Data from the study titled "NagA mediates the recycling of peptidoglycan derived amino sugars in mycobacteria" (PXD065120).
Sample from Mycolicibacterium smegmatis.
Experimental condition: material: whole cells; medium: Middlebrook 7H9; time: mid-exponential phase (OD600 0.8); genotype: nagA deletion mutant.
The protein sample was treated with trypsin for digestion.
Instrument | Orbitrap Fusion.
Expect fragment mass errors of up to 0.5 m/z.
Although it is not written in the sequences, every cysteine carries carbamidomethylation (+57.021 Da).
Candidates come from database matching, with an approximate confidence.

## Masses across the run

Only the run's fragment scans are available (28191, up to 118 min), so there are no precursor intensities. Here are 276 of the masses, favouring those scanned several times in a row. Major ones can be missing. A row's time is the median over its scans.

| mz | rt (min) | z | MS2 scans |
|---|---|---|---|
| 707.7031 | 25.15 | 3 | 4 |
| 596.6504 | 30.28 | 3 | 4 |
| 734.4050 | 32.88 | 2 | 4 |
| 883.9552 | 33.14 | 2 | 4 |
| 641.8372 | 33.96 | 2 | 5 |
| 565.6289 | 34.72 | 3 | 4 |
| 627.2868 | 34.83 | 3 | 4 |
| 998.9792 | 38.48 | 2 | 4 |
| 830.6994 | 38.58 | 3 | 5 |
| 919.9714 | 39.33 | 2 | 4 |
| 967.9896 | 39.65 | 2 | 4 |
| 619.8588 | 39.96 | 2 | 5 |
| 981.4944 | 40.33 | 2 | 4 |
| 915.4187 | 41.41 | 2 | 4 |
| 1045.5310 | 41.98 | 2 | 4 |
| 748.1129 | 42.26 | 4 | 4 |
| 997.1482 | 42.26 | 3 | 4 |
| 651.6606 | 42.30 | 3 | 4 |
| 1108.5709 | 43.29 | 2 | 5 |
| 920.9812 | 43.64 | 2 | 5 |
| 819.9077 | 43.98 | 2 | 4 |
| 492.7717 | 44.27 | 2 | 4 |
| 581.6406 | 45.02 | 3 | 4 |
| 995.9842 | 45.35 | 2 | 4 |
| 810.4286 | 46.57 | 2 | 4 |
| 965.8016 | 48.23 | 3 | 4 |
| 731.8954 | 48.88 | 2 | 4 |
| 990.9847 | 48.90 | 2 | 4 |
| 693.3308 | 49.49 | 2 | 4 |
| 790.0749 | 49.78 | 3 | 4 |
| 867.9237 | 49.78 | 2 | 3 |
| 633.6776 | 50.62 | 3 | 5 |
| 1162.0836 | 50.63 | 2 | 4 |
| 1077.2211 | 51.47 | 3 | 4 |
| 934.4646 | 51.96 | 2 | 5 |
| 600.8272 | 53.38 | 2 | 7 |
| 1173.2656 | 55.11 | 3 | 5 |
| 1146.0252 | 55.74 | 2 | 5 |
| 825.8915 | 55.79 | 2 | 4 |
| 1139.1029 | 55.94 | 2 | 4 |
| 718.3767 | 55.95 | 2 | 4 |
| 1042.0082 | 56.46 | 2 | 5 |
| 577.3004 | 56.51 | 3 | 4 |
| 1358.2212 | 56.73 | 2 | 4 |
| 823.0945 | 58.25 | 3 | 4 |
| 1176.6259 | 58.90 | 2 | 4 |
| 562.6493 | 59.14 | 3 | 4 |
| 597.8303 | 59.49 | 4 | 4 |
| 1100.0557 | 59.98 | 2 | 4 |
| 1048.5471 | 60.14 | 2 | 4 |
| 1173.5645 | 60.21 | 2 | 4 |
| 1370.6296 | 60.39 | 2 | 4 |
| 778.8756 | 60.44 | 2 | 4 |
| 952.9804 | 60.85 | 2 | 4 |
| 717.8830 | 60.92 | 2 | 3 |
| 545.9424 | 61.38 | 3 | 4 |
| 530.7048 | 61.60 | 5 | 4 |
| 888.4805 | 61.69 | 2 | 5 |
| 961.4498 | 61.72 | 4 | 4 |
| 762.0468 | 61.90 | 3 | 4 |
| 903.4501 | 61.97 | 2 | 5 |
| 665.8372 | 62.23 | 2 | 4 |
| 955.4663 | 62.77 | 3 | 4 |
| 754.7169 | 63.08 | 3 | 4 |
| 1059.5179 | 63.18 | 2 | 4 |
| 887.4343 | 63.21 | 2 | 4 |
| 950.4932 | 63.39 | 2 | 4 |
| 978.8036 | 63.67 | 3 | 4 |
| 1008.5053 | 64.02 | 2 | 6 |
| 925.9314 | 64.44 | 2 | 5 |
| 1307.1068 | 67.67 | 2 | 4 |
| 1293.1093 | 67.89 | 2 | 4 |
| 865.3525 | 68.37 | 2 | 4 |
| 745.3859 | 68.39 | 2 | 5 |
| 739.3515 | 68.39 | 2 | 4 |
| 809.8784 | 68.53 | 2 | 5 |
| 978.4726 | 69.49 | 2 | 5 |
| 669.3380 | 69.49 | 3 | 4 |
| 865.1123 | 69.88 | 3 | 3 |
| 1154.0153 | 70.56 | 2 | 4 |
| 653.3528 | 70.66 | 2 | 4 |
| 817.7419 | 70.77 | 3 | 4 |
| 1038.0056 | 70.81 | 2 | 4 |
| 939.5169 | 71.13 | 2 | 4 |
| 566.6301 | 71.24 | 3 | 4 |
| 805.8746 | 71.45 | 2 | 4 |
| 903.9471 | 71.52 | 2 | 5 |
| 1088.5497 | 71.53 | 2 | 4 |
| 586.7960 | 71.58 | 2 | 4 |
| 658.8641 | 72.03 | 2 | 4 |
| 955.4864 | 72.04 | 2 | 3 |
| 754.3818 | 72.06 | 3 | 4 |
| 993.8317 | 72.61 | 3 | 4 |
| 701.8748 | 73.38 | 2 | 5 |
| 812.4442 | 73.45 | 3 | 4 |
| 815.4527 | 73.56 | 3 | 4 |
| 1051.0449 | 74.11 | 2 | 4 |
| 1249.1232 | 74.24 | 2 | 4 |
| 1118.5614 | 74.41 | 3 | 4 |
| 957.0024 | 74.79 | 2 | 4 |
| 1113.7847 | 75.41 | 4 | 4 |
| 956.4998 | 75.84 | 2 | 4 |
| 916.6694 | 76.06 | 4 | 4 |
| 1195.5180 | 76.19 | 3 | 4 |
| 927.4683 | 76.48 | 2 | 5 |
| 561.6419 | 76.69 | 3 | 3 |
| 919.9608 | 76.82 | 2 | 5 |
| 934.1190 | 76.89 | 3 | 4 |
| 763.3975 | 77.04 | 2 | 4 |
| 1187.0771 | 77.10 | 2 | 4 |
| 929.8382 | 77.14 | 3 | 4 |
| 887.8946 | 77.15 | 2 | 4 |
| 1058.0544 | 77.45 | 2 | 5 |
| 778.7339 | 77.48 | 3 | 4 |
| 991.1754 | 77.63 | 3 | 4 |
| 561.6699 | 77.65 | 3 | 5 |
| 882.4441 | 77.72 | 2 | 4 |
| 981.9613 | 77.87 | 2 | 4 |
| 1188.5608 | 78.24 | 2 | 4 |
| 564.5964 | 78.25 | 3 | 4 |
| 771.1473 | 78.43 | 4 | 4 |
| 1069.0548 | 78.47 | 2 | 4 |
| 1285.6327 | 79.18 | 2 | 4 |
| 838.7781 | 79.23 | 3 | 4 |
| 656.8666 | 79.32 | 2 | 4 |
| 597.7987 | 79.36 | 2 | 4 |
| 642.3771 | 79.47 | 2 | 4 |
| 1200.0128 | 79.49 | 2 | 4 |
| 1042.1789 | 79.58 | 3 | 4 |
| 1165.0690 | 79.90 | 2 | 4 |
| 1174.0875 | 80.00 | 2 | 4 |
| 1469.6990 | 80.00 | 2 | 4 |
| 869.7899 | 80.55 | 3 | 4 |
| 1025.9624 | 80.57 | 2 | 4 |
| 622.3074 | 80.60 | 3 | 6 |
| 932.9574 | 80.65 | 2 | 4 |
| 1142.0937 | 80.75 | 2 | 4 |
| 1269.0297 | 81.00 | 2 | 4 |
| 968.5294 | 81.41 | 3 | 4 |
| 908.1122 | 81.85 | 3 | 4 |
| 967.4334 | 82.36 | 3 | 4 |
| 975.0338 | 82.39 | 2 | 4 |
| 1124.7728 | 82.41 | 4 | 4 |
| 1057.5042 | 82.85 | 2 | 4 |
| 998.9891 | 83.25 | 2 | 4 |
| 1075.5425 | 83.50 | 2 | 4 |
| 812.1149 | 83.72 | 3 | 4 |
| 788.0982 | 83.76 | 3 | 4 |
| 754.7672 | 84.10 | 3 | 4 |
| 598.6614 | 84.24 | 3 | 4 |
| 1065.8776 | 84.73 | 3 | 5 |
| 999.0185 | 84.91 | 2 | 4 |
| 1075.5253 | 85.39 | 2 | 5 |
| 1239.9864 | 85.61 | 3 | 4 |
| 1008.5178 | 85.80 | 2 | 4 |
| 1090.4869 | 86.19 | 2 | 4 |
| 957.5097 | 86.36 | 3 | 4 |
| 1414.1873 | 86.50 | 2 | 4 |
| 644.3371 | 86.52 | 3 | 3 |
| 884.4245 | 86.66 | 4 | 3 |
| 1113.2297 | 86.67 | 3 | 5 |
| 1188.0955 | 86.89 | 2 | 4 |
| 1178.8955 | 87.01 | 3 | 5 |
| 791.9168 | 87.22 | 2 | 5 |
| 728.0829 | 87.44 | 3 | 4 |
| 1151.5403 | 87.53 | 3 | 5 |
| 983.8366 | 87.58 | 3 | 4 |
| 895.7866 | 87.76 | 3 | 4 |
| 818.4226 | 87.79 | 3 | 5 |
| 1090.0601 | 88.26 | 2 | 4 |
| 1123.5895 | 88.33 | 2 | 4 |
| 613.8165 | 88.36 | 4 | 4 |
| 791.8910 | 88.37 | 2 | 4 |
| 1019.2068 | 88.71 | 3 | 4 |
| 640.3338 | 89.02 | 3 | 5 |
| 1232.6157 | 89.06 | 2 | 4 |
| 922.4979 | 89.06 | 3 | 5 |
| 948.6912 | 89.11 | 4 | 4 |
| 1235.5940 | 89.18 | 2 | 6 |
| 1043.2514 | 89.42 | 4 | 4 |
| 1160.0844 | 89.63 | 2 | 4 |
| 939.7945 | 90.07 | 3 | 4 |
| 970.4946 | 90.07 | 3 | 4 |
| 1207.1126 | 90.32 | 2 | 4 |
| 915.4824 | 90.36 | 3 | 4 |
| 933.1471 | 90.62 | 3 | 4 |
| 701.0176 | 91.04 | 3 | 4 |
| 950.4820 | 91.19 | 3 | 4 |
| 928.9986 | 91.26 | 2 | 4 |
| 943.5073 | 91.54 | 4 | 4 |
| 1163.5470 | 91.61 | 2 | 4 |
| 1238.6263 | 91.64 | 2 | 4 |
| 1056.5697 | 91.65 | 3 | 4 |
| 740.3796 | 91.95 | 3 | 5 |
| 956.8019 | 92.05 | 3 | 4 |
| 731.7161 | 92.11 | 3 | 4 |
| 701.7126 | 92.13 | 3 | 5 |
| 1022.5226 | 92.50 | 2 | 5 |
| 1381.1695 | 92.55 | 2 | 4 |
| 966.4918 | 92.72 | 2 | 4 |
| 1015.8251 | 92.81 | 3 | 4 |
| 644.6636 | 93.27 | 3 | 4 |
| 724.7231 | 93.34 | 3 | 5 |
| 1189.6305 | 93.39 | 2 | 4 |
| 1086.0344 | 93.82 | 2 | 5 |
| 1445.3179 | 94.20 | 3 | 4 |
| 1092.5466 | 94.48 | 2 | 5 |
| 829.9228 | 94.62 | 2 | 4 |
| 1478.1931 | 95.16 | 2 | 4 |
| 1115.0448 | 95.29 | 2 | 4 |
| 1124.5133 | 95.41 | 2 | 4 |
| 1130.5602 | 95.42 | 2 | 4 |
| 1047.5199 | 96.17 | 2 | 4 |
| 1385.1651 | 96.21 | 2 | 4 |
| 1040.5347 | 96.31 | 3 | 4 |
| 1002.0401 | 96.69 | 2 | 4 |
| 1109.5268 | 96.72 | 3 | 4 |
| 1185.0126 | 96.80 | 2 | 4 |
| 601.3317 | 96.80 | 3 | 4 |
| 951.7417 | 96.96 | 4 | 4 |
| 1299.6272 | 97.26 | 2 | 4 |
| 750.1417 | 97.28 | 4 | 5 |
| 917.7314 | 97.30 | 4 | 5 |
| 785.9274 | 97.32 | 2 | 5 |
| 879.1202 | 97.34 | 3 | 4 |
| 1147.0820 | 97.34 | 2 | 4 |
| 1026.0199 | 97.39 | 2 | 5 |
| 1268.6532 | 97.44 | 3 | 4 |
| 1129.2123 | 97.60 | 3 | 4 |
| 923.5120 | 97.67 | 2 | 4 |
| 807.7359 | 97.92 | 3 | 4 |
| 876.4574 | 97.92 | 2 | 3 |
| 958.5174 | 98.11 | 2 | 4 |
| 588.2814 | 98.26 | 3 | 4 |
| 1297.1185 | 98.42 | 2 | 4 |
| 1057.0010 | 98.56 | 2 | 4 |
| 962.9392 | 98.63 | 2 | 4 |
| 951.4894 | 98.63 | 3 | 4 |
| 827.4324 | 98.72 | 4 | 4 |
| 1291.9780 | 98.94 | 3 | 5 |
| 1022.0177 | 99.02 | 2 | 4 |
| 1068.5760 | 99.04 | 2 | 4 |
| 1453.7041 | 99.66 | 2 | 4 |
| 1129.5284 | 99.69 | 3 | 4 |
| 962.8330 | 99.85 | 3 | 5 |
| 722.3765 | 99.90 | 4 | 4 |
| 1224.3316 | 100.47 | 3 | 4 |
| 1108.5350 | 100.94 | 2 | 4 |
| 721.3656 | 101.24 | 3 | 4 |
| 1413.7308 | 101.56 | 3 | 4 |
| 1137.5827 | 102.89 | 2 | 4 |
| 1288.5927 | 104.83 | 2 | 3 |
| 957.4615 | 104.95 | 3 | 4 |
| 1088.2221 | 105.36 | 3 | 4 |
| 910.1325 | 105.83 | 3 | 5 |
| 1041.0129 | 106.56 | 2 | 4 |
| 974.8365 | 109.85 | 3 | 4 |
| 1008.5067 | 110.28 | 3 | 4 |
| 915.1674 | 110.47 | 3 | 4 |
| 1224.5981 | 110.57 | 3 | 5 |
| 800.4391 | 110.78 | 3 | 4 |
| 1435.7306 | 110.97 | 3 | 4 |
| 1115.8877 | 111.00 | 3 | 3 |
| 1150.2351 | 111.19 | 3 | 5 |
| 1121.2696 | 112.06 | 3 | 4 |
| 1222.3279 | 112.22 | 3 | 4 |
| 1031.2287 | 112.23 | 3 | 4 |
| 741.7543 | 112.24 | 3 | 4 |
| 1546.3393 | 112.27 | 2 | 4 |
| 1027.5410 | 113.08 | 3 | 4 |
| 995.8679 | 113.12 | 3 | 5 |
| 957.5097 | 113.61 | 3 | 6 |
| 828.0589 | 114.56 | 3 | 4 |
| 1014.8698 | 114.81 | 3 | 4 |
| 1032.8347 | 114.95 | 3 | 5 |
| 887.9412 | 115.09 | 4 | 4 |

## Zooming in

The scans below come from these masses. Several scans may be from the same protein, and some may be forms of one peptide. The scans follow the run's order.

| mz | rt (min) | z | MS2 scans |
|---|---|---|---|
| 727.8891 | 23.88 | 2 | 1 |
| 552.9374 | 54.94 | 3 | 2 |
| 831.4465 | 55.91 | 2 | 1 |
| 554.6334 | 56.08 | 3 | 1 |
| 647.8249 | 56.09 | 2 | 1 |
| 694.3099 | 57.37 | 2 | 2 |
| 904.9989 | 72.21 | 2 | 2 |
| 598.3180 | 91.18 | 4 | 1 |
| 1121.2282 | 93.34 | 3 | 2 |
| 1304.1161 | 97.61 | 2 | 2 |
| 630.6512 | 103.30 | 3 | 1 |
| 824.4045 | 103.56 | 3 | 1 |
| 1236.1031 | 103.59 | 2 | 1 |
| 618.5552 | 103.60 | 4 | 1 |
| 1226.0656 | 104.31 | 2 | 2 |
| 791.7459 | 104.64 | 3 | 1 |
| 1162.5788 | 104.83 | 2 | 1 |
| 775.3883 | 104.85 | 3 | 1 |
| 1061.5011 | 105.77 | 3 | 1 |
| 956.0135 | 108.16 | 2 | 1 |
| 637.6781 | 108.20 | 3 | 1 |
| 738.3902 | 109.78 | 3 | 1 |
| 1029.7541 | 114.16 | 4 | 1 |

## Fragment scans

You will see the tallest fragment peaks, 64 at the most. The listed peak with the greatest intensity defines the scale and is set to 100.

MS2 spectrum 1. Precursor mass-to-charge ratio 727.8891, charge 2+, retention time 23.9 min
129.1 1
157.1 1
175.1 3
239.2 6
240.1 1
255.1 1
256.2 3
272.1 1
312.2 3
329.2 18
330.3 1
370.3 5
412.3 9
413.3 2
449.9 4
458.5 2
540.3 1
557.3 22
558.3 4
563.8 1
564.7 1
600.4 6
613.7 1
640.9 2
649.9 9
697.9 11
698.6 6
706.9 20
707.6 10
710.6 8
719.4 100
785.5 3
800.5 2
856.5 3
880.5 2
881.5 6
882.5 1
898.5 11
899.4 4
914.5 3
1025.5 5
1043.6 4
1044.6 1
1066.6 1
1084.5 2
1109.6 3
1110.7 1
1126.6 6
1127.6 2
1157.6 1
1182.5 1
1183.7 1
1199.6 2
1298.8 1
Annotated peaks:
175.1  y1 +R
329.2  y3 +GP
557.3  y5 +VE
785.5  y7 +LD
914.5  y8 +E
1043.6  y9 +E
1199.6  y10 +R
600.4  y10^2+
256.2  b2 +VR
412.3  b3 +R
898.5  b7
449.9  b7^2+
1126.6  b9 +VE
312.2  y3-NH3
1025.5  y9-H2O
239.2  b2-NH3
881.5  b7-NH3
1109.6  b9-NH3
413.3  b3 iso1
558.3  y5 iso1
882.5  b7-NH3 iso1
899.4  b7 iso1
1044.6  y9 iso1
1110.7  b9-NH3 iso1
1127.6  b9 iso1
Candidate peptides:
1) VRREELDVEGPR (99%)
From: Aminopeptidase N (MSMEI_4573, I7FI17)

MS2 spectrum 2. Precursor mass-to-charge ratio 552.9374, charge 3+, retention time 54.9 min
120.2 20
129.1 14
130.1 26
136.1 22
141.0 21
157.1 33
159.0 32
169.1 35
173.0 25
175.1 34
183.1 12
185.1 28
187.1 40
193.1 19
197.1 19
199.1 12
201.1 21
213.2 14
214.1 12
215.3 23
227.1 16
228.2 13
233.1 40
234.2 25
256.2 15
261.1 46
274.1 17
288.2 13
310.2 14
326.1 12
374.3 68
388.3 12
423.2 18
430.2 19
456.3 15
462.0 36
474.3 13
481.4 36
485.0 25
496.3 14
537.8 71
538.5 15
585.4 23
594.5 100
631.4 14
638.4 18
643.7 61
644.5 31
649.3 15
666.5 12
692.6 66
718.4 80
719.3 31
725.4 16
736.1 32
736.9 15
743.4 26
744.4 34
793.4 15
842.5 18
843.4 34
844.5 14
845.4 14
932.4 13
Annotated peaks:
175.1  y1 +R
423.2  y3 +FT
638.4  y6 +SGA
725.4  y7 +S
456.3  b4
718.4  b6 +FD
932.4  b8 +VD
157.1  y1-H2O
120.2  imm. F
719.3  b6 iso1
Candidate peptides:
1) LRADFDVDSSGAFTR (90%)
From: Aminopeptidase N (MSMEI_4573, I7FI17)

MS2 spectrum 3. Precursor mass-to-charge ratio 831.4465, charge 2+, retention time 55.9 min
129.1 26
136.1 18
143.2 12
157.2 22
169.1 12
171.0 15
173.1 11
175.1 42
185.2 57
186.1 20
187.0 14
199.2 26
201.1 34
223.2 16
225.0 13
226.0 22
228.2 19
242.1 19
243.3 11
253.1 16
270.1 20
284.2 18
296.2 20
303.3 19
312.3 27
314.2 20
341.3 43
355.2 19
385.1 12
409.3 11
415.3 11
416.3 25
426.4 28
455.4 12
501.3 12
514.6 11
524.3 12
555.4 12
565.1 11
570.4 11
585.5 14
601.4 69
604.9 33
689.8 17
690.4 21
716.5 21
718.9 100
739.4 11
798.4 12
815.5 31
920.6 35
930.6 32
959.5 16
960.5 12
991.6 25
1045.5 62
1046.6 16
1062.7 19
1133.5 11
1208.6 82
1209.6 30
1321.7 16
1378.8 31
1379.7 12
Annotated peaks:
175.1  y1 +R
303.3  y2 +Q
416.3  y3 +L
601.4  y5 +GK
716.5  y6 +D
815.5  y7 +V
930.6  y8 +D
1045.5  y9 +D
1208.6  y10 +Y
604.9  y10^2+
1321.7  y11 +I
1378.8  y12 +G
689.8  y12^2+
739.4  y13^2+ +V
185.2  b2 +LA
284.2  b3 +V
341.3  b4 +G
426.4  a5
157.2  a2 or y1-H2O
136.1  imm. Y
1046.6  y9 iso1
1209.6  y10 iso1
1379.7  y12 iso1
Candidate peptides:
1) LAVGIYDDVDGKLQR (99%)
From: Aminopeptidase N (MSMEI_4573, I7FI17)

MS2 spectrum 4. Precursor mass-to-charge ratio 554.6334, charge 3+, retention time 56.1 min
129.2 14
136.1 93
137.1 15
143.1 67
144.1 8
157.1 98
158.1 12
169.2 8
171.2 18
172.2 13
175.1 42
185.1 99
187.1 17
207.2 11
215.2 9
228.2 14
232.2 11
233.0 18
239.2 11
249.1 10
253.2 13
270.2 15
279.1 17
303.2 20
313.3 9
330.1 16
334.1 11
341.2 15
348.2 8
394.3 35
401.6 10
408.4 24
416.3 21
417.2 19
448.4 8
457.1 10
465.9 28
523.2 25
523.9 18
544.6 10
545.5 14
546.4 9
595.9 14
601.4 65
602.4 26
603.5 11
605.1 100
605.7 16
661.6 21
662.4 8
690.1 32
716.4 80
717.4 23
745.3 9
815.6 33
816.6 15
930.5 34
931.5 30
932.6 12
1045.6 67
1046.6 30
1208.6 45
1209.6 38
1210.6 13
Same neutral mass as scan 3, in a different charge state and at about the same time. The peaks in common include scan 3's y5, y6, y7, y8, y9, y10, y10^2+ and y12^2+.
Annotated peaks:
175.1  y1 +R
303.2  y2 +Q
416.3  y3 +L
601.4  y5 +GK
716.4  y6 +D
815.6  y7 +V
408.4  y7^2+
930.5  y8 +D
465.9  y8^2+
1045.6  y9 +D
523.2  y9^2+
1208.6  y10 +Y
605.1  y10^2+
661.6  y11^2+ +I
690.1  y12^2+ +G
185.1  b2 +LA
341.2  b4 +VG
595.9  y10-H2O^2+
157.1  y1-H2O or a2
136.1  imm. Y
602.4  y5 iso1
717.4  y6 iso1
816.6  y7 iso1
1046.6  y9 iso1
1209.6  y10 iso1
Candidate peptides:
1) LAVGIYDDVDGKLQR (99%)
From: Aminopeptidase N (MSMEI_4573, I7FI17)

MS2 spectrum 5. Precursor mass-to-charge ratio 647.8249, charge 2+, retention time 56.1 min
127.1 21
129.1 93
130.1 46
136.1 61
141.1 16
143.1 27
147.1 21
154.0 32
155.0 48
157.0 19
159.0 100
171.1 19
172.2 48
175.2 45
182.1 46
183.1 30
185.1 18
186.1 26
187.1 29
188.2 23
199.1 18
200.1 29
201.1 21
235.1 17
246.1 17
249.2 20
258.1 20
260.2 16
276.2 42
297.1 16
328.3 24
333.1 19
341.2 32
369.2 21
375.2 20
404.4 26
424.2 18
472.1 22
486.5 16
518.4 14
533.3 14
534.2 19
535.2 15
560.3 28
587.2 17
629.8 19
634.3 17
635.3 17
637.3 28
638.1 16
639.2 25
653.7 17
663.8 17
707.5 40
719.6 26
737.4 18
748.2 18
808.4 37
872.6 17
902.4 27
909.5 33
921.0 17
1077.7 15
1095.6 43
Annotated peaks:
147.1  y1 +K
276.2  y2 +E
375.2  y3 +V
560.3  y5 +AN
707.5  y6 +F
808.4  y7 +T
909.5  y8 +T
1095.6  y9 +W
200.1  b2 +QA
129.1  y1-H2O
182.1  b2-H2O
369.2  b3-NH3
902.4  b8-H2O
172.2  a2
159.0  imm. W
Candidate peptides:
1) QAWTTFANVEK (99%)
From: Aminopeptidase N (MSMEI_4573, I7FI17)

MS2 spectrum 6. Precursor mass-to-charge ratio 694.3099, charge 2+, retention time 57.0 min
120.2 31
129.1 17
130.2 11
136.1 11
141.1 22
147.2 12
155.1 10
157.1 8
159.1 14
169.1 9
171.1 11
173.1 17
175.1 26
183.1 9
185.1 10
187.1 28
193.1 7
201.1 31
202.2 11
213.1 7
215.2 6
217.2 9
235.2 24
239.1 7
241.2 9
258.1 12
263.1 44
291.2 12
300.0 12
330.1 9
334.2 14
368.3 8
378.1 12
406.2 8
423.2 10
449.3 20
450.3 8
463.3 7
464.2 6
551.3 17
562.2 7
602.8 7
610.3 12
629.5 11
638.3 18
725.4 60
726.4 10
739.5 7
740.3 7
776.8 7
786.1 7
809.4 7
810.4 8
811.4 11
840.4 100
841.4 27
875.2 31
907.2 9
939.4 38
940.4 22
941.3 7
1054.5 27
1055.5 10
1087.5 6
Compared with scan 2, this peptide measures about 269.19 Da lighter. Shared peaks include that scan's y1, y3, y6 and y7. Shifted by that mass: that scan's b4 to 187.1 (b2 here), b6 to 449.3 (b4 here).
Annotated peaks:
175.1  y1 +R
423.2  y3 +FT
551.3  y5 +GA
638.3  y6 +S
725.4  y7 +S
840.4  y8 +D
939.4  y9 +V
1054.5  y10 +D
187.1  b2 +AD
334.2  b3 +F
449.3  b4 +D
157.1  y1-H2O
258.1  y2-H2O
406.2  y3-NH3
169.1  b2-H2O
159.1  a2
809.4  a8
120.2  imm. F
450.3  b4 iso1
726.4  y7 iso1
841.4  y8 iso1
940.4  y9 iso1
1055.5  y10 iso1
Candidate peptides:
1) ADFDVDSSGAFTR (99%)
From: Aminopeptidase N (MSMEI_4573, I7FI17)

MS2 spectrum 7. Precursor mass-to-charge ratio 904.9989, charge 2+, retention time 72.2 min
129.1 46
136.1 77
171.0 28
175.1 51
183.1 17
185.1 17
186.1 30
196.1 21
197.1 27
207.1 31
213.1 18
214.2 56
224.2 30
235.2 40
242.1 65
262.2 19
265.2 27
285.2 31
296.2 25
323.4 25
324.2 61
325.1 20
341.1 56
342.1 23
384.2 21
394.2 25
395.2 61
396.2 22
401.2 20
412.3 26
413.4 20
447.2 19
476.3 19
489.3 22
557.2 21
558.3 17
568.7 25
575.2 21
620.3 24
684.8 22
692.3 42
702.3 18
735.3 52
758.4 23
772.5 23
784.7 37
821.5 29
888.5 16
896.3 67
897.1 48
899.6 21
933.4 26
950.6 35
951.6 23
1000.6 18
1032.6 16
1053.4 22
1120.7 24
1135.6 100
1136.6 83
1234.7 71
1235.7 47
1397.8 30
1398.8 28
Annotated peaks:
175.1  y1 +R
692.3  y6
821.5  y7 +E
950.6  y8 +E
1135.6  y10 +GK
1234.7  y11 +V
1397.8  y12 +Y
735.3  y13^2+ +A
784.7  y14^2+ +V
242.1  b2 +QL
341.1  b3 +V
412.3  b4 +A
575.2  b5 +Y
224.2  b2-H2O
323.4  b3-H2O
324.2  b3-NH3
394.2  b4-H2O
395.2  b4-NH3
214.2  a2
384.2  a4
896.3  precursor-H2O^2+
136.1  imm. Y
396.2  b4-NH3 iso1
951.6  y8 iso1
1136.6  y10 iso1
1235.7  y11 iso1
1398.8  y12 iso1
Candidate peptides:
1) QLVAYVGKEEFLSGLR (99%)
From: Aminopeptidase N (MSMEI_4573, I7FI17)

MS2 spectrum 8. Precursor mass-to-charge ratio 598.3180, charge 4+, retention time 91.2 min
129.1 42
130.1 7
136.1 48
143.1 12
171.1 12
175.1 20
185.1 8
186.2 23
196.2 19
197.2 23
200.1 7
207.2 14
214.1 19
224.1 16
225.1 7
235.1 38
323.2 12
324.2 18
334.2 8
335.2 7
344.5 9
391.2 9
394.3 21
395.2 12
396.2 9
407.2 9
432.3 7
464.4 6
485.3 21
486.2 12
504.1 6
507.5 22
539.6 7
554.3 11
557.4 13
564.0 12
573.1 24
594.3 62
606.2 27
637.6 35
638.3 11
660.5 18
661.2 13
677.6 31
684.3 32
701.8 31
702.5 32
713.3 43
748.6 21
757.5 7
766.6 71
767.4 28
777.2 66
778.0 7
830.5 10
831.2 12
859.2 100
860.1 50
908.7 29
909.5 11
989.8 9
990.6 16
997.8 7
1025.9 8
Annotated peaks:
175.1  y1 +R
485.3  y3 +YF
507.5  y8^2+
564.0  y9^2+ +L
637.6  y10^2+ +F
701.8  y11^2+ +E
766.6  y12^2+ +E
830.5  y13^2+ +K
859.2  y14^2+ +G
573.1  y14^3+
908.7  y15^2+ +V
606.2  y15^3+
660.5  y16^3+ +Y
684.3  y17^3+ +A
757.5  y12-H2O^2+
224.1  b2-H2O
323.2  b3-H2O
324.2  b3-NH3
394.3  b4-H2O
557.4  b5-H2O
214.1  a2
136.1  imm. Y
Candidate peptides:
1) QLVAYVGKEEFLSGLRDYFR (99%)
From: Aminopeptidase N (MSMEI_4573, I7FI17)

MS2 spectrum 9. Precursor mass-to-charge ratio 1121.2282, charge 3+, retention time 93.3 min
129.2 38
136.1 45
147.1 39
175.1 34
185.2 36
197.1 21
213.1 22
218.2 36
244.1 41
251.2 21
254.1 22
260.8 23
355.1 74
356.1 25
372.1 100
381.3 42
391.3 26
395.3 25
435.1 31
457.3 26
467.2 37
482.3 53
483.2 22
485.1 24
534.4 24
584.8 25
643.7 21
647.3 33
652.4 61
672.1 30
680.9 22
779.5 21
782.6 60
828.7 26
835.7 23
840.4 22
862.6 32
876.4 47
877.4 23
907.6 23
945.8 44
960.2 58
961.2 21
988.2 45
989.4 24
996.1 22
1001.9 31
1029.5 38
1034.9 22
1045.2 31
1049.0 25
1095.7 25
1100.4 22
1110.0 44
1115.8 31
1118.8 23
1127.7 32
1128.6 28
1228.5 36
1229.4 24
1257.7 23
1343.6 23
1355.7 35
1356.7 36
Annotated peaks:
147.1  y1 +K
218.2  y2 +A
381.3  y3 +Y
482.3  y4 +T
652.4  y6 +GI
1127.7  y10
1355.7  y12 +VE
782.6  y14^2+ +HA
1001.9  y18^2+
244.1  b2 +QD
372.1  b3 +Q
907.6  b8
680.9  b13^2+
1049.0  b29^3+
129.2  y1-H2O
355.1  b3-NH3
467.2  b4-H2O
1343.6  b13-NH3
457.3  a4
136.1  imm. Y
356.1  b3-NH3 iso1
483.2  y4 iso1
1128.6  y10 iso1
1356.7  y12 iso1
Candidate peptides:
1) QDQLPSTHPVAADIPDLHAVEVNFDGITYAK (90%)
From: Aminopeptidase N (MSMEI_4573, I7FI17)

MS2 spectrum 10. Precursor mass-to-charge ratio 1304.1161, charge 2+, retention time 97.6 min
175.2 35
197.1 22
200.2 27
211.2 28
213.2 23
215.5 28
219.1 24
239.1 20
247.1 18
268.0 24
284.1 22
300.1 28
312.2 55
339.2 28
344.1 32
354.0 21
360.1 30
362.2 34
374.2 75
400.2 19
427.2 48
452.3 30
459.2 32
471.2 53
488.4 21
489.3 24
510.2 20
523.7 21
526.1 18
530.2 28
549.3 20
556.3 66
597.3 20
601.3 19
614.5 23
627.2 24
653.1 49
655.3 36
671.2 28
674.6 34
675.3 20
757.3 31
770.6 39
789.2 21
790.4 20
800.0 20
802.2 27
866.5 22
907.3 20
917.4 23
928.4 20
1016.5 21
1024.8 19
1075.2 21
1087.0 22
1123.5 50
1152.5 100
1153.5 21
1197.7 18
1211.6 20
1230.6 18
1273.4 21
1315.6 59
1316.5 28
Annotated peaks:
175.2  y1 +R
374.2  y3 +AK
489.3  y4 +D
790.4  y7 +ETA
1152.5  y10 +SQF
1315.6  y11 +Y
1075.2  y18^2+
1123.5  y19^2+ +P
1230.6  y21^2+ +VD
247.1  b2 +FV
362.2  b3 +D
459.2  b4 +P
917.4  b8
471.2  y4-H2O
344.1  b3-H2O
655.3  b6-H2O
219.1  a2
530.2  a5
1016.5  b9 or y17-H2O^2+
1153.5  y10 iso1
1316.5  y11 iso1
Candidate peptides:
1) FVDPVDDEVYLYSQFETADAKR (99%)
From: Aminopeptidase N (MSMEI_4573, I7FI17)

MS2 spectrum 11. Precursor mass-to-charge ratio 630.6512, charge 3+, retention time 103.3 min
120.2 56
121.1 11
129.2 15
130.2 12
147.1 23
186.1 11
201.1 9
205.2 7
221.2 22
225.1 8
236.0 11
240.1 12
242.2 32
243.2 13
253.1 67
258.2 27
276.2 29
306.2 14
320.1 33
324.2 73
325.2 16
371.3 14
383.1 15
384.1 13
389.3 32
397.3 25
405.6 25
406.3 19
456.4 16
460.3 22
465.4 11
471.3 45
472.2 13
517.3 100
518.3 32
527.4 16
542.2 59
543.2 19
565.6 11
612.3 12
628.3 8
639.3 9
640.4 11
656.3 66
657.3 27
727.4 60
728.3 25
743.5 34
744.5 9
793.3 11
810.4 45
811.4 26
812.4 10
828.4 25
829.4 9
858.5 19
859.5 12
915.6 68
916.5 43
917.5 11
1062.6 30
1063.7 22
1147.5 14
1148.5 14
Annotated peaks:
147.1  y1 +K
276.2  y2 +E
389.3  y3 +L
460.3  y4 +A
517.3  y5 +G
743.5  y7 +LL
858.5  y8 +D
915.6  y9 +G
1062.6  y10 +F
253.1  b2 +DH
324.2  b3 +A
471.3  b4 +F
542.2  b5 +A
656.3  b6 +N
727.4  b7 +A
828.4  b8 +T
1147.5  b11 +FGD
129.2  y1-H2O
258.2  y2-H2O
371.3  y3-H2O
306.2  b3-H2O
810.4  b8-H2O
225.1  a2
628.3  a6
120.2  imm. F
472.2  b4 iso1
518.3  y5 iso1
543.2  b5 iso1
657.3  b6 iso1
728.3  b7 iso1
744.5  y7 iso1
829.4  b8 iso1
859.5  y8 iso1
916.5  y9 iso1
1063.7  y10 iso1
Candidate peptides:
1) DHAFANATFGDLLGALEK (99%)
From: Aminopeptidase N (MSMEI_4573, I7FI17)

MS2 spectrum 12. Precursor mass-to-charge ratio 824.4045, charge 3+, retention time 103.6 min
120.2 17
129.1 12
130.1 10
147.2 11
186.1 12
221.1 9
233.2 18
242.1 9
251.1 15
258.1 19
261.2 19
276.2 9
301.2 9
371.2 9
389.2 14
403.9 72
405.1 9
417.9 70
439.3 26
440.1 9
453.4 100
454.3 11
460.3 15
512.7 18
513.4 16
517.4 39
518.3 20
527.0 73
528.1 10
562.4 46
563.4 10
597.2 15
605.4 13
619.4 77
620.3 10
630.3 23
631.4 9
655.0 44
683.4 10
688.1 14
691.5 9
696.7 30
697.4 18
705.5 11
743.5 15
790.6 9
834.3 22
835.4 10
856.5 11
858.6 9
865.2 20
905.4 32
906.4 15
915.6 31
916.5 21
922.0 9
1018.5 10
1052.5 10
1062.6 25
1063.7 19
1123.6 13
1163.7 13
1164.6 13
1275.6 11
Relative to scan 11, the neutral mass is about 581.26 Da heavier. Recurring here: that scan's y2, y3, y4, y5, y7, y8, y9 and y10. Moved by the same mass: scan 11's b2 to 834.3 (b6 here), b3 to 905.4 (b7 here), b4 to 1052.5 (b8 here), b5 to 1123.6 (b9 here).
Annotated peaks:
147.2  y1 +K
276.2  y2 +E
389.2  y3 +L
460.3  y4 +A
517.4  y5 +G
630.3  y6 +L
743.5  y7 +L
858.6  y8 +D
915.6  y9 +G
1062.6  y10 +F
1163.7  y11 +T
697.4  b5
834.3  b6 +H
417.9  b6^2+
905.4  b7 +A
453.4  b7^2+
1052.5  b8 +F
527.0  b8^2+
1123.6  b9 +A
562.4  b9^2+
619.4  b10^2+ +N
655.0  b11^2+ +A
705.5  b12^2+ +T
865.2  b15^2+ +FGD
129.1  y1-H2O
371.2  y3-H2O
261.2  b2-H2O
251.1  a2
120.2  imm. F
631.4  y6 iso1
835.4  b6 iso1
906.4  b7 iso1
916.5  y9 iso1
1063.7  y10 iso1
Candidate peptides:
1) DYFRDHAFANATFGDLLGALEK (99%)
From: Aminopeptidase N (MSMEI_4573, I7FI17)

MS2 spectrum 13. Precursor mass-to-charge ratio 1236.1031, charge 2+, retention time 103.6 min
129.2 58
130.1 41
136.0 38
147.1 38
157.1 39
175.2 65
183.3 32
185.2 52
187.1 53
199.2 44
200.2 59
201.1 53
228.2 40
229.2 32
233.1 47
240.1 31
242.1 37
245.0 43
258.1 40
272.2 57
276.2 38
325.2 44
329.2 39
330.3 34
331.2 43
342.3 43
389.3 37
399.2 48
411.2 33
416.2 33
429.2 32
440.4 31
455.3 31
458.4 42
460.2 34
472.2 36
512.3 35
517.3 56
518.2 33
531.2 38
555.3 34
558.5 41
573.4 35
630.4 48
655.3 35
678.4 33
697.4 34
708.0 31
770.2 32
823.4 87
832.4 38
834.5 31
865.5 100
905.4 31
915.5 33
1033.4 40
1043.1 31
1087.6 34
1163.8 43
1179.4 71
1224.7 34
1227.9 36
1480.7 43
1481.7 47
The same neutral mass as scan 12, in a different charge state and at about the same time. Shared peaks include that scan's y1, y2, y3, y4, y5, y6, y9 and y11.
Annotated peaks:
147.1  y1 +K
276.2  y2 +E
389.3  y3 +L
460.2  y4 +A
517.3  y5 +G
630.4  y6 +L
915.5  y9 +GDL
1163.8  y11 +TF
697.4  b5
834.5  b6 +H
905.4  b7 +A
129.2  y1-H2O
136.0  imm. Y
Candidate peptides:
1) DYFRDHAFANATFGDLLGALEK (99%)
From: Aminopeptidase N (MSMEI_4573, I7FI17)

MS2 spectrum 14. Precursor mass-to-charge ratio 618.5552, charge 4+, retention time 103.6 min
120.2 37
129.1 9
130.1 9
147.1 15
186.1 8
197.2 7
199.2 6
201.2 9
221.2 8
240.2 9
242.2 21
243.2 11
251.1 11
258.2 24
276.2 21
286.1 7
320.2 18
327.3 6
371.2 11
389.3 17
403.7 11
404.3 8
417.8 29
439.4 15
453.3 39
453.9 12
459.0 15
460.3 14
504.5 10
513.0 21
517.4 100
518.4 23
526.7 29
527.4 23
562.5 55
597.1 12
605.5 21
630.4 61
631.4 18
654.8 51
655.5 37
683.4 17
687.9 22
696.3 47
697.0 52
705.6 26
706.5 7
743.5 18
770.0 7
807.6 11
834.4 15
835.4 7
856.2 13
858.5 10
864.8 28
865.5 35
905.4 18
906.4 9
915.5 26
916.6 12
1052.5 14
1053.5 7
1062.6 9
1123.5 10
Same neutral mass as scan 12, in a different charge state and at about the same time. Recurring here: scan 12's y3, y4, y5, y6, y7, y8, y9 and y10.
Annotated peaks:
147.1  y1 +K
276.2  y2 +E
389.3  y3 +L
460.3  y4 +A
517.4  y5 +G
630.4  y6 +L
743.5  y7 +L
858.5  y8 +D
915.5  y9 +G
1062.6  y10 +F
834.4  b6
417.8  b6^2+
905.4  b7 +A
453.3  b7^2+
1052.5  b8 +F
526.7  b8^2+
1123.5  b9 +A
562.5  b9^2+
654.8  b11^2+ +NA
705.6  b12^2+ +T
807.6  b14^2+ +FG
864.8  b15^2+ +D
129.1  y1-H2O
258.2  y2-H2O
371.2  y3-H2O
696.3  b12-H2O^2+
251.1  a2
120.2  imm. F
518.4  y5 iso1
631.4  y6 iso1
835.4  b6 iso1
906.4  b7 iso1
916.6  y9 iso1
1053.5  b8 iso1
Candidate peptides:
1) DYFRDHAFANATFGDLLGALEK (99%)
From: Aminopeptidase N (MSMEI_4573, I7FI17)

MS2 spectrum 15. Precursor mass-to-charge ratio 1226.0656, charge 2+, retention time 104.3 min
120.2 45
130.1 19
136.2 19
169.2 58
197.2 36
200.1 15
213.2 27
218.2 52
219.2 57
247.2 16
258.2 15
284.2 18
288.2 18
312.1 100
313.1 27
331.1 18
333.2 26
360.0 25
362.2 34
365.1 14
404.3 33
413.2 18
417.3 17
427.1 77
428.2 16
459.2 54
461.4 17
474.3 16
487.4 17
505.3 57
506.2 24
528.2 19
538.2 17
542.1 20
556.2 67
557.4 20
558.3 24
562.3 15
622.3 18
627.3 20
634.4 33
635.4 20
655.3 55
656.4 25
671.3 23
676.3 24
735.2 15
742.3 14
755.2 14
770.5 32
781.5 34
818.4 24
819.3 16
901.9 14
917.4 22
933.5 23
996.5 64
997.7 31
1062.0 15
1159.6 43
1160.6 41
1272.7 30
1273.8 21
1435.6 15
Compared with scan 10, the neutral mass is about 156.10 Da lighter. The peaks in common include that scan's b2, b3, b4 and b8. Moved by the same mass: scan 10's y3 to 218.2 (y2 here), y4 to 333.2 (y3 here), y7 to 634.4 (y6 here), y10 to 996.5 (y9 here), y11 to 1159.6 (y10 here).
Annotated peaks:
218.2  y2 +AK
333.2  y3 +D
404.3  y4 +A
505.3  y5 +T
634.4  y6 +E
781.5  y7 +F
996.5  y9 +SQ
1159.6  y10 +Y
1272.7  y11 +L
1435.6  y12 +Y
247.2  b2 +FV
362.2  b3 +D
459.2  b4 +P
558.3  b5 +V
917.4  b8 +DDE
130.1  y1-NH3
487.4  y5-H2O
655.3  b6-H2O
770.5  b7-H2O
219.2  a2
136.2  imm. Y
506.2  y5 iso1
656.4  b6-H2O iso1
997.7  y9 iso1
1273.8  y11 iso1
Candidate peptides:
1) FVDPVDDEVYLYSQFETADAK (99%)
From: Aminopeptidase N (MSMEI_4573, I7FI17)

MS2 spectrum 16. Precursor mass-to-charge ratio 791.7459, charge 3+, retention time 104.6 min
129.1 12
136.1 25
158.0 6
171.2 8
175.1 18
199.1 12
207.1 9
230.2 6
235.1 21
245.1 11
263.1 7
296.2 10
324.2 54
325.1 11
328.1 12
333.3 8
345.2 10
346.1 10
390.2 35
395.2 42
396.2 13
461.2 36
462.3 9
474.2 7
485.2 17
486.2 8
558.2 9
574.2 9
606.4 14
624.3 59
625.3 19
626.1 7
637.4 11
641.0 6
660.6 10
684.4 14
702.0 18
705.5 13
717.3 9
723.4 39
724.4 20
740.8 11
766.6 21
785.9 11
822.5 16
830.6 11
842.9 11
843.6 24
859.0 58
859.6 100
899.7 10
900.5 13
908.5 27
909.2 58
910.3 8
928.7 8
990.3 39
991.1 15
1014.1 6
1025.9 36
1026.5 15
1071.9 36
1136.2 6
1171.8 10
Compared with scan 8, the neutral mass is about 17.03 Da lighter. The peaks in common include scan 8's y3, y10^2+, y11^2+, y12^2+, y13^2+, y14^2+, y15^3+ and y16^3+.
Annotated peaks:
175.1  y1 +R
485.2  y3 +YF
637.4  y10^2+
702.0  y11^2+ +E
766.6  y12^2+ +E
830.6  y13^2+ +K
859.0  y14^2+ +G
606.4  y15^3+ +V
990.3  y16^2+ +Y
660.6  y16^3+
1025.9  y17^2+ +A
717.3  y18^3+ +V
324.2  b3 +[-17.0265]-QLV
395.2  b4 +A
558.2  b5 +Y
624.3  b11^2+
1026.5  b18^2+
158.0  y1-NH3
207.1  b2-H2O
296.2  a3
908.5  y15^2+ or y7-H2O
785.9  precursor-H2O^3+
136.1  imm. Y
396.2  b4 iso1
Candidate peptides:
1) [-17.0265]-QLVAYVGKEEFLSGLRDYFR (99%)
From: Aminopeptidase N (MSMEI_4573, I7FI17)

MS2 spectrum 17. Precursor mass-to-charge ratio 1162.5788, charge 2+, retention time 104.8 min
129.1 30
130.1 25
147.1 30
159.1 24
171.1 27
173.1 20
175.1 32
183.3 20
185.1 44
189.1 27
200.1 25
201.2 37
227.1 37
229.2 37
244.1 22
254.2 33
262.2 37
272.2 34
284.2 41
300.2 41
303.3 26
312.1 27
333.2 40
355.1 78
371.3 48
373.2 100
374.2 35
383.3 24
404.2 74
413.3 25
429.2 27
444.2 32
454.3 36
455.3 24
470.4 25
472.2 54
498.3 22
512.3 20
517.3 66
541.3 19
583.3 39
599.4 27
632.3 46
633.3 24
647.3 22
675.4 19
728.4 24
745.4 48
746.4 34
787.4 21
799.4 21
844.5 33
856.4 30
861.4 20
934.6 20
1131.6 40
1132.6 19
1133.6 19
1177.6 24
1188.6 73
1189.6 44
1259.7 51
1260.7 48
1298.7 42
Annotated peaks:
147.1  y1 +K
333.2  y3 +AD
404.2  y4 +A
517.3  y5 +L
632.3  y6 +D
745.4  y7 +L
844.5  y8 +V
1131.6  y11 +GET
1188.6  y12 +G
1259.7  y13 +A
189.1  b2 +ST
129.1  y1-H2O
244.1  y2-H2O
728.4  y7-NH3
171.1  b2-H2O
272.2  b3-H2O
373.2  b4-H2O
472.2  b5-H2O
262.2  y2 or a3
374.2  b4-H2O iso1
633.3  y6 iso1
1132.6  y11 iso1
1189.6  y12 iso1
1260.7  y13 iso1
Candidate peptides:
1) STTTVEFDALAGGETVLDLAADK (99%)
From: Aminopeptidase N (MSMEI_4573, I7FI17)

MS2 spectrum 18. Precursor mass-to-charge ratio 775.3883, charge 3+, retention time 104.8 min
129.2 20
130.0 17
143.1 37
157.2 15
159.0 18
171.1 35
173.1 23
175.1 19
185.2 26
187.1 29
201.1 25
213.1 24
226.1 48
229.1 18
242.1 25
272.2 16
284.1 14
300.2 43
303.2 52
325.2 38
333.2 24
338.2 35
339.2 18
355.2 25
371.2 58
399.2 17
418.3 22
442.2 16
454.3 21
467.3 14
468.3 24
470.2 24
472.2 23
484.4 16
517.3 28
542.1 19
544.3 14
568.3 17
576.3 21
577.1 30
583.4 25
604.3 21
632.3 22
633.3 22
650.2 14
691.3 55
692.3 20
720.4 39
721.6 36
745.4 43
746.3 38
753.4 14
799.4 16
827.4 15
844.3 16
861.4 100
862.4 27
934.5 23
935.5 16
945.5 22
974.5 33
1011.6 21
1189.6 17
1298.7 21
The same neutral mass as scan 17, at another charge and at about the same time. The peaks in common include that scan's y3, y5, y6, y7 and y8.
Annotated peaks:
333.2  y3 +ADK
517.3  y5 +LA
632.3  y6 +D
745.4  y7 +L
844.3  y8 +V
945.5  y9 +T
129.2  y1-H2O
827.4  y8-NH3
171.1  b2-H2O
272.2  b3-H2O
472.2  b5-H2O
934.5  b9-H2O
935.5  b9-H2O iso1
Candidate peptides:
1) STTTVEFDALAGGETVLDLAADK (90%)
From: Aminopeptidase N (MSMEI_4573, I7FI17)

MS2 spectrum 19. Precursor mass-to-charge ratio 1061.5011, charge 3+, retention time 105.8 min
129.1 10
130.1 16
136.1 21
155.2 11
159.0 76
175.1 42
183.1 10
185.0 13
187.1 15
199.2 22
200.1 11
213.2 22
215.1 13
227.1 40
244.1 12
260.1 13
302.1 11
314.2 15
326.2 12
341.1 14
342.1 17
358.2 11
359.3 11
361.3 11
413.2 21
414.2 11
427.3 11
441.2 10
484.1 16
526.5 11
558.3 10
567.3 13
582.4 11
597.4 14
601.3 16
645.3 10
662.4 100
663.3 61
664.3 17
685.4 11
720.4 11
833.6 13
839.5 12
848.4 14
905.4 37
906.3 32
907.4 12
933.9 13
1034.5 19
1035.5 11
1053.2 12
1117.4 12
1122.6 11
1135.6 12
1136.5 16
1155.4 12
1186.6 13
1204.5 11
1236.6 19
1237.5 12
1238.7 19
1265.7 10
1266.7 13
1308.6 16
Annotated peaks:
175.1  y1 +R
361.3  y3 +AD
662.4  y6 +PGF
848.4  y7 +W
905.4  y8 +G
1034.5  y9 +E
1135.6  y10 +T
1236.6  y11 +T
227.1  b2 +LL
358.2  b3 +M
685.4  b6 +QAQ
645.3  y6-NH3
839.5  b8-H2O
199.2  a2
136.1  imm. Y
159.0  imm. W
1035.5  y9 iso1
1237.5  y11 iso1
Candidate peptides:
1) LLMQAQTALGSYADPEWATTEGWPGFADR (90%)
From: Aminopeptidase N (MSMEI_4573, I7FI17)

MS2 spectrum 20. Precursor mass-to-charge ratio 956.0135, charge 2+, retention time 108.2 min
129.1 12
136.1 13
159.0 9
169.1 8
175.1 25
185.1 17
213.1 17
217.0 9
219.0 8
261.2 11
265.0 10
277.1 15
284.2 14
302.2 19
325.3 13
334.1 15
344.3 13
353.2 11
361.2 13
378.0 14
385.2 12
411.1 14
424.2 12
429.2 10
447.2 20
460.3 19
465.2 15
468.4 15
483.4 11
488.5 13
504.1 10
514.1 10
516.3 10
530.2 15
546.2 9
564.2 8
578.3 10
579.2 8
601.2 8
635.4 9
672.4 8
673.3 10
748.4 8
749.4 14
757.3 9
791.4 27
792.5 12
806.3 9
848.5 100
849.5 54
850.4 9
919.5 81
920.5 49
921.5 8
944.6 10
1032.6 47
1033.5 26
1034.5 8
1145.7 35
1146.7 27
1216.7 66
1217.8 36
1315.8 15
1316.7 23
Annotated peaks:
175.1  y1 +R
361.2  y2 +W
460.3  y3 +V
791.4  y6 +PYA
848.5  y7 +G
919.5  y8 +A
1032.6  y9 +I
1145.7  y10 +L
1216.7  y11 +A
1315.8  y12 +V
219.0  b2 +MS
302.2  b3-H2O
465.2  b4-H2O
578.3  b5-H2O
748.4  b7-H2O
136.1  imm. Y
159.0  imm. W
792.5  y6 iso1
849.5  y7 iso1
920.5  y8 iso1
1033.5  y9 iso1
1146.7  y10 iso1
Candidate peptides:
1) MSTYLVALIAGPYAVWR (99%)
From: Aminopeptidase N (MSMEI_4573, I7FI17)

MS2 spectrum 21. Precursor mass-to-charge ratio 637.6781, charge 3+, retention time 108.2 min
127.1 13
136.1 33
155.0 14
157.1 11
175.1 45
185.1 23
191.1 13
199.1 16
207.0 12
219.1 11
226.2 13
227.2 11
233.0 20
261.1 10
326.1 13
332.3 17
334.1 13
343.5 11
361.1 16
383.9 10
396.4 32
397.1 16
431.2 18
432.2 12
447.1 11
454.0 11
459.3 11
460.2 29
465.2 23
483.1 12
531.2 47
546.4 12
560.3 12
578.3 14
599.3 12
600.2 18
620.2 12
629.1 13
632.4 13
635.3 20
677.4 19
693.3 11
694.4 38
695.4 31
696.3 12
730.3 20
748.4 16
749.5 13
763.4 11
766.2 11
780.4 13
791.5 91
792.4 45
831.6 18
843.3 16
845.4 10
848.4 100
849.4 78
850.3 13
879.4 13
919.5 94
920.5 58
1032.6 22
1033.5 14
The same neutral mass as scan 20, at another charge and at about the same time. The peaks in common include that scan's b2, y1, y2, y6, y7, y8 and y9.
Annotated peaks:
175.1  y1 +R
361.1  y2 +W
531.2  y4 +AV
694.4  y5 +Y
791.5  y6 +P
396.4  y6^2+
848.4  y7 +G
919.5  y8 +A
1032.6  y9 +I
219.1  b2 +MS
483.1  b4 +TY
766.2  b7 +LVA
879.4  b8 +L
157.1  y1-H2O
465.2  b4-H2O
578.3  b5-H2O
748.4  b7-H2O
191.1  a2
460.2  y3 or y8^2+
677.4  y5-NH3 or b6-H2O
136.1  imm. Y
792.4  y6 iso1
920.5  y8 iso1
1033.5  y9 iso1
Candidate peptides:
1) MSTYLVALIAGPYAVWR (99%)
From: Aminopeptidase N (MSMEI_4573, I7FI17)

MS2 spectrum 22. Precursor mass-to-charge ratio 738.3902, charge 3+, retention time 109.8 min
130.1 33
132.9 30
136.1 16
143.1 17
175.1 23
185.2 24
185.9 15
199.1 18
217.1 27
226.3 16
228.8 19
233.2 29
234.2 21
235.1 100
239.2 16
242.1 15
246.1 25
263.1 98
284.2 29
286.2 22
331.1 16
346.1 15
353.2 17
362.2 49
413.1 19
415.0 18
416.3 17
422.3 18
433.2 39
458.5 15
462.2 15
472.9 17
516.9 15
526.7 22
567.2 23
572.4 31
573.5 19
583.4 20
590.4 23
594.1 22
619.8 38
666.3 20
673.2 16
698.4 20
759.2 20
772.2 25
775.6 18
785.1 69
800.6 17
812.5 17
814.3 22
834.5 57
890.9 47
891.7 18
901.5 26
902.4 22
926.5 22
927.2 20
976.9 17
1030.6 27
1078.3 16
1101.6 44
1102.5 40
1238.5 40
Annotated peaks:
175.1  y1 +R
416.3  y3 +LQ
572.4  y5 +GV
800.6  y7 +EV
901.5  y8 +T
1030.6  y9 +E
1101.6  y10 +A
1238.5  y11 +H
619.8  y11^2+
785.1  y15^2+
834.5  y16^2+ +V
890.9  y17^2+ +L
926.5  y18^2+ +A
263.1  b2 +DF
362.2  b3 +V
433.2  b4 +A
772.2  b15^2+
286.2  y2-NH3
583.4  b12-H2O^2+
812.5  b16-H2O^2+
235.1  a2
Candidate peptides:
1) DFVALVSSGVHAETEVGVLQR (99%)
From: Aminopeptidase N (MSMEI_4573, I7FI17)

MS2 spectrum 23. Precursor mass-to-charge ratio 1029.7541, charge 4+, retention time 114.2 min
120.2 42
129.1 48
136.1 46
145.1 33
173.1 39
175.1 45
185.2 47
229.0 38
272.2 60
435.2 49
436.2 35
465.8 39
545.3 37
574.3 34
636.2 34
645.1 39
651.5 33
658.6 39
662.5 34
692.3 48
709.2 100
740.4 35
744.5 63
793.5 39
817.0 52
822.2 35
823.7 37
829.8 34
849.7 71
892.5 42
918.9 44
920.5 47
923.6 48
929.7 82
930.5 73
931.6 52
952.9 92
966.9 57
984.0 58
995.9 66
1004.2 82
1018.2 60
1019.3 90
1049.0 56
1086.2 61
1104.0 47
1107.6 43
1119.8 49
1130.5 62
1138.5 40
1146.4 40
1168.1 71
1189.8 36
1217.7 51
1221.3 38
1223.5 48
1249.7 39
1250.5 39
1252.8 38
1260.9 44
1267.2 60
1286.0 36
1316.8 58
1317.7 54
Annotated peaks:
175.1  y1 +R
272.2  y2 +P
545.3  y5 +ATT
692.3  y6 +F
793.5  y7 +T
1130.5  y10 +TVH
173.1  b2 +AT
435.2  b4 +FD
145.1  a2
120.2  imm. F
Candidate peptides:
1) ATFDVEVTAPTHWEVVSNGATTSAEVTGGATVHTFATTPR (90%)
From: Aminopeptidase N (MSMEI_4573, I7FI17)

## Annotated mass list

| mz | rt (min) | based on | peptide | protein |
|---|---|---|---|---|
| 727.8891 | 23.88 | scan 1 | VRREELDVEGPR | Aminopeptidase N (I7FI17) |
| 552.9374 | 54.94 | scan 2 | LRADFDVDSSGAFTR | Aminopeptidase N (I7FI17) |
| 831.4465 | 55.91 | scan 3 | LAVGIYDDVDGKLQR | Aminopeptidase N (I7FI17) |
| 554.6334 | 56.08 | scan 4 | LAVGIYDDVDGKLQR | Aminopeptidase N (I7FI17) |
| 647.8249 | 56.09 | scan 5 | QAWTTFANVEK | Aminopeptidase N (I7FI17) |
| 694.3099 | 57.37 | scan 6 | ADFDVDSSGAFTR | Aminopeptidase N (I7FI17) |
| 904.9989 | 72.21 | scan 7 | QLVAYVGKEEFLSGLR | Aminopeptidase N (I7FI17) |
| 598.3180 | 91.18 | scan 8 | QLVAYVGKEEFLSGLRDYFR | Aminopeptidase N (I7FI17) |
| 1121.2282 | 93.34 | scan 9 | QDQLPSTHPVAADIPDLHAVEVNFDGITYAK | Aminopeptidase N (I7FI17) |
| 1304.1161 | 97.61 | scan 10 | FVDPVDDEVYLYSQFETADAKR | Aminopeptidase N (I7FI17) |
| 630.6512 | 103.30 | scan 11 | DHAFANATFGDLLGALEK | Aminopeptidase N (I7FI17) |
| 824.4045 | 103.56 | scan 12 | DYFRDHAFANATFGDLLGALEK | Aminopeptidase N (I7FI17) |
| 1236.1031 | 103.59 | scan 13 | DYFRDHAFANATFGDLLGALEK | Aminopeptidase N (I7FI17) |
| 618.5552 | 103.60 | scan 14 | DYFRDHAFANATFGDLLGALEK | Aminopeptidase N (I7FI17) |
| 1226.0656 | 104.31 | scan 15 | FVDPVDDEVYLYSQFETADAK | Aminopeptidase N (I7FI17) |
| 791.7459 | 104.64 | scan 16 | [-17.0265]-QLVAYVGKEEFLSGLRDYFR | Aminopeptidase N (I7FI17) |
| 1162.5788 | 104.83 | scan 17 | STTTVEFDALAGGETVLDLAADK | Aminopeptidase N (I7FI17) |
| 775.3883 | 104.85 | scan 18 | STTTVEFDALAGGETVLDLAADK | Aminopeptidase N (I7FI17) |
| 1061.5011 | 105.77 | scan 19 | LLMQAQTALGSYADPEWATTEGWPGFADR | Aminopeptidase N (I7FI17) |
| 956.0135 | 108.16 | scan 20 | MSTYLVALIAGPYAVWR | Aminopeptidase N (I7FI17) |
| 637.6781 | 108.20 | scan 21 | MSTYLVALIAGPYAVWR | Aminopeptidase N (I7FI17) |
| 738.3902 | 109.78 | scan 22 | DFVALVSSGVHAETEVGVLQR | Aminopeptidase N (I7FI17) |
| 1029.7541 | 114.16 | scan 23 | ATFDVEVTAPTHWEVVSNGATTSAEVTGGATVHTFATTPR | Aminopeptidase N (I7FI17) |

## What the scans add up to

- Scans 1, 2, 3, 4, 5, 6, 7, 8, 9, 10, 11, 12, 13, 14, 15, 16, 17, 18, 19, 20, 21, 22 and 23: 17 peptides of Aminopeptidase N (MSMEI_4573, I7FI17). These scans cover residues 43-65, 116-137, 149-205, 345-355, 361-391, 398-435, 457-471, 491-517 and 587-636 of its 860 residues.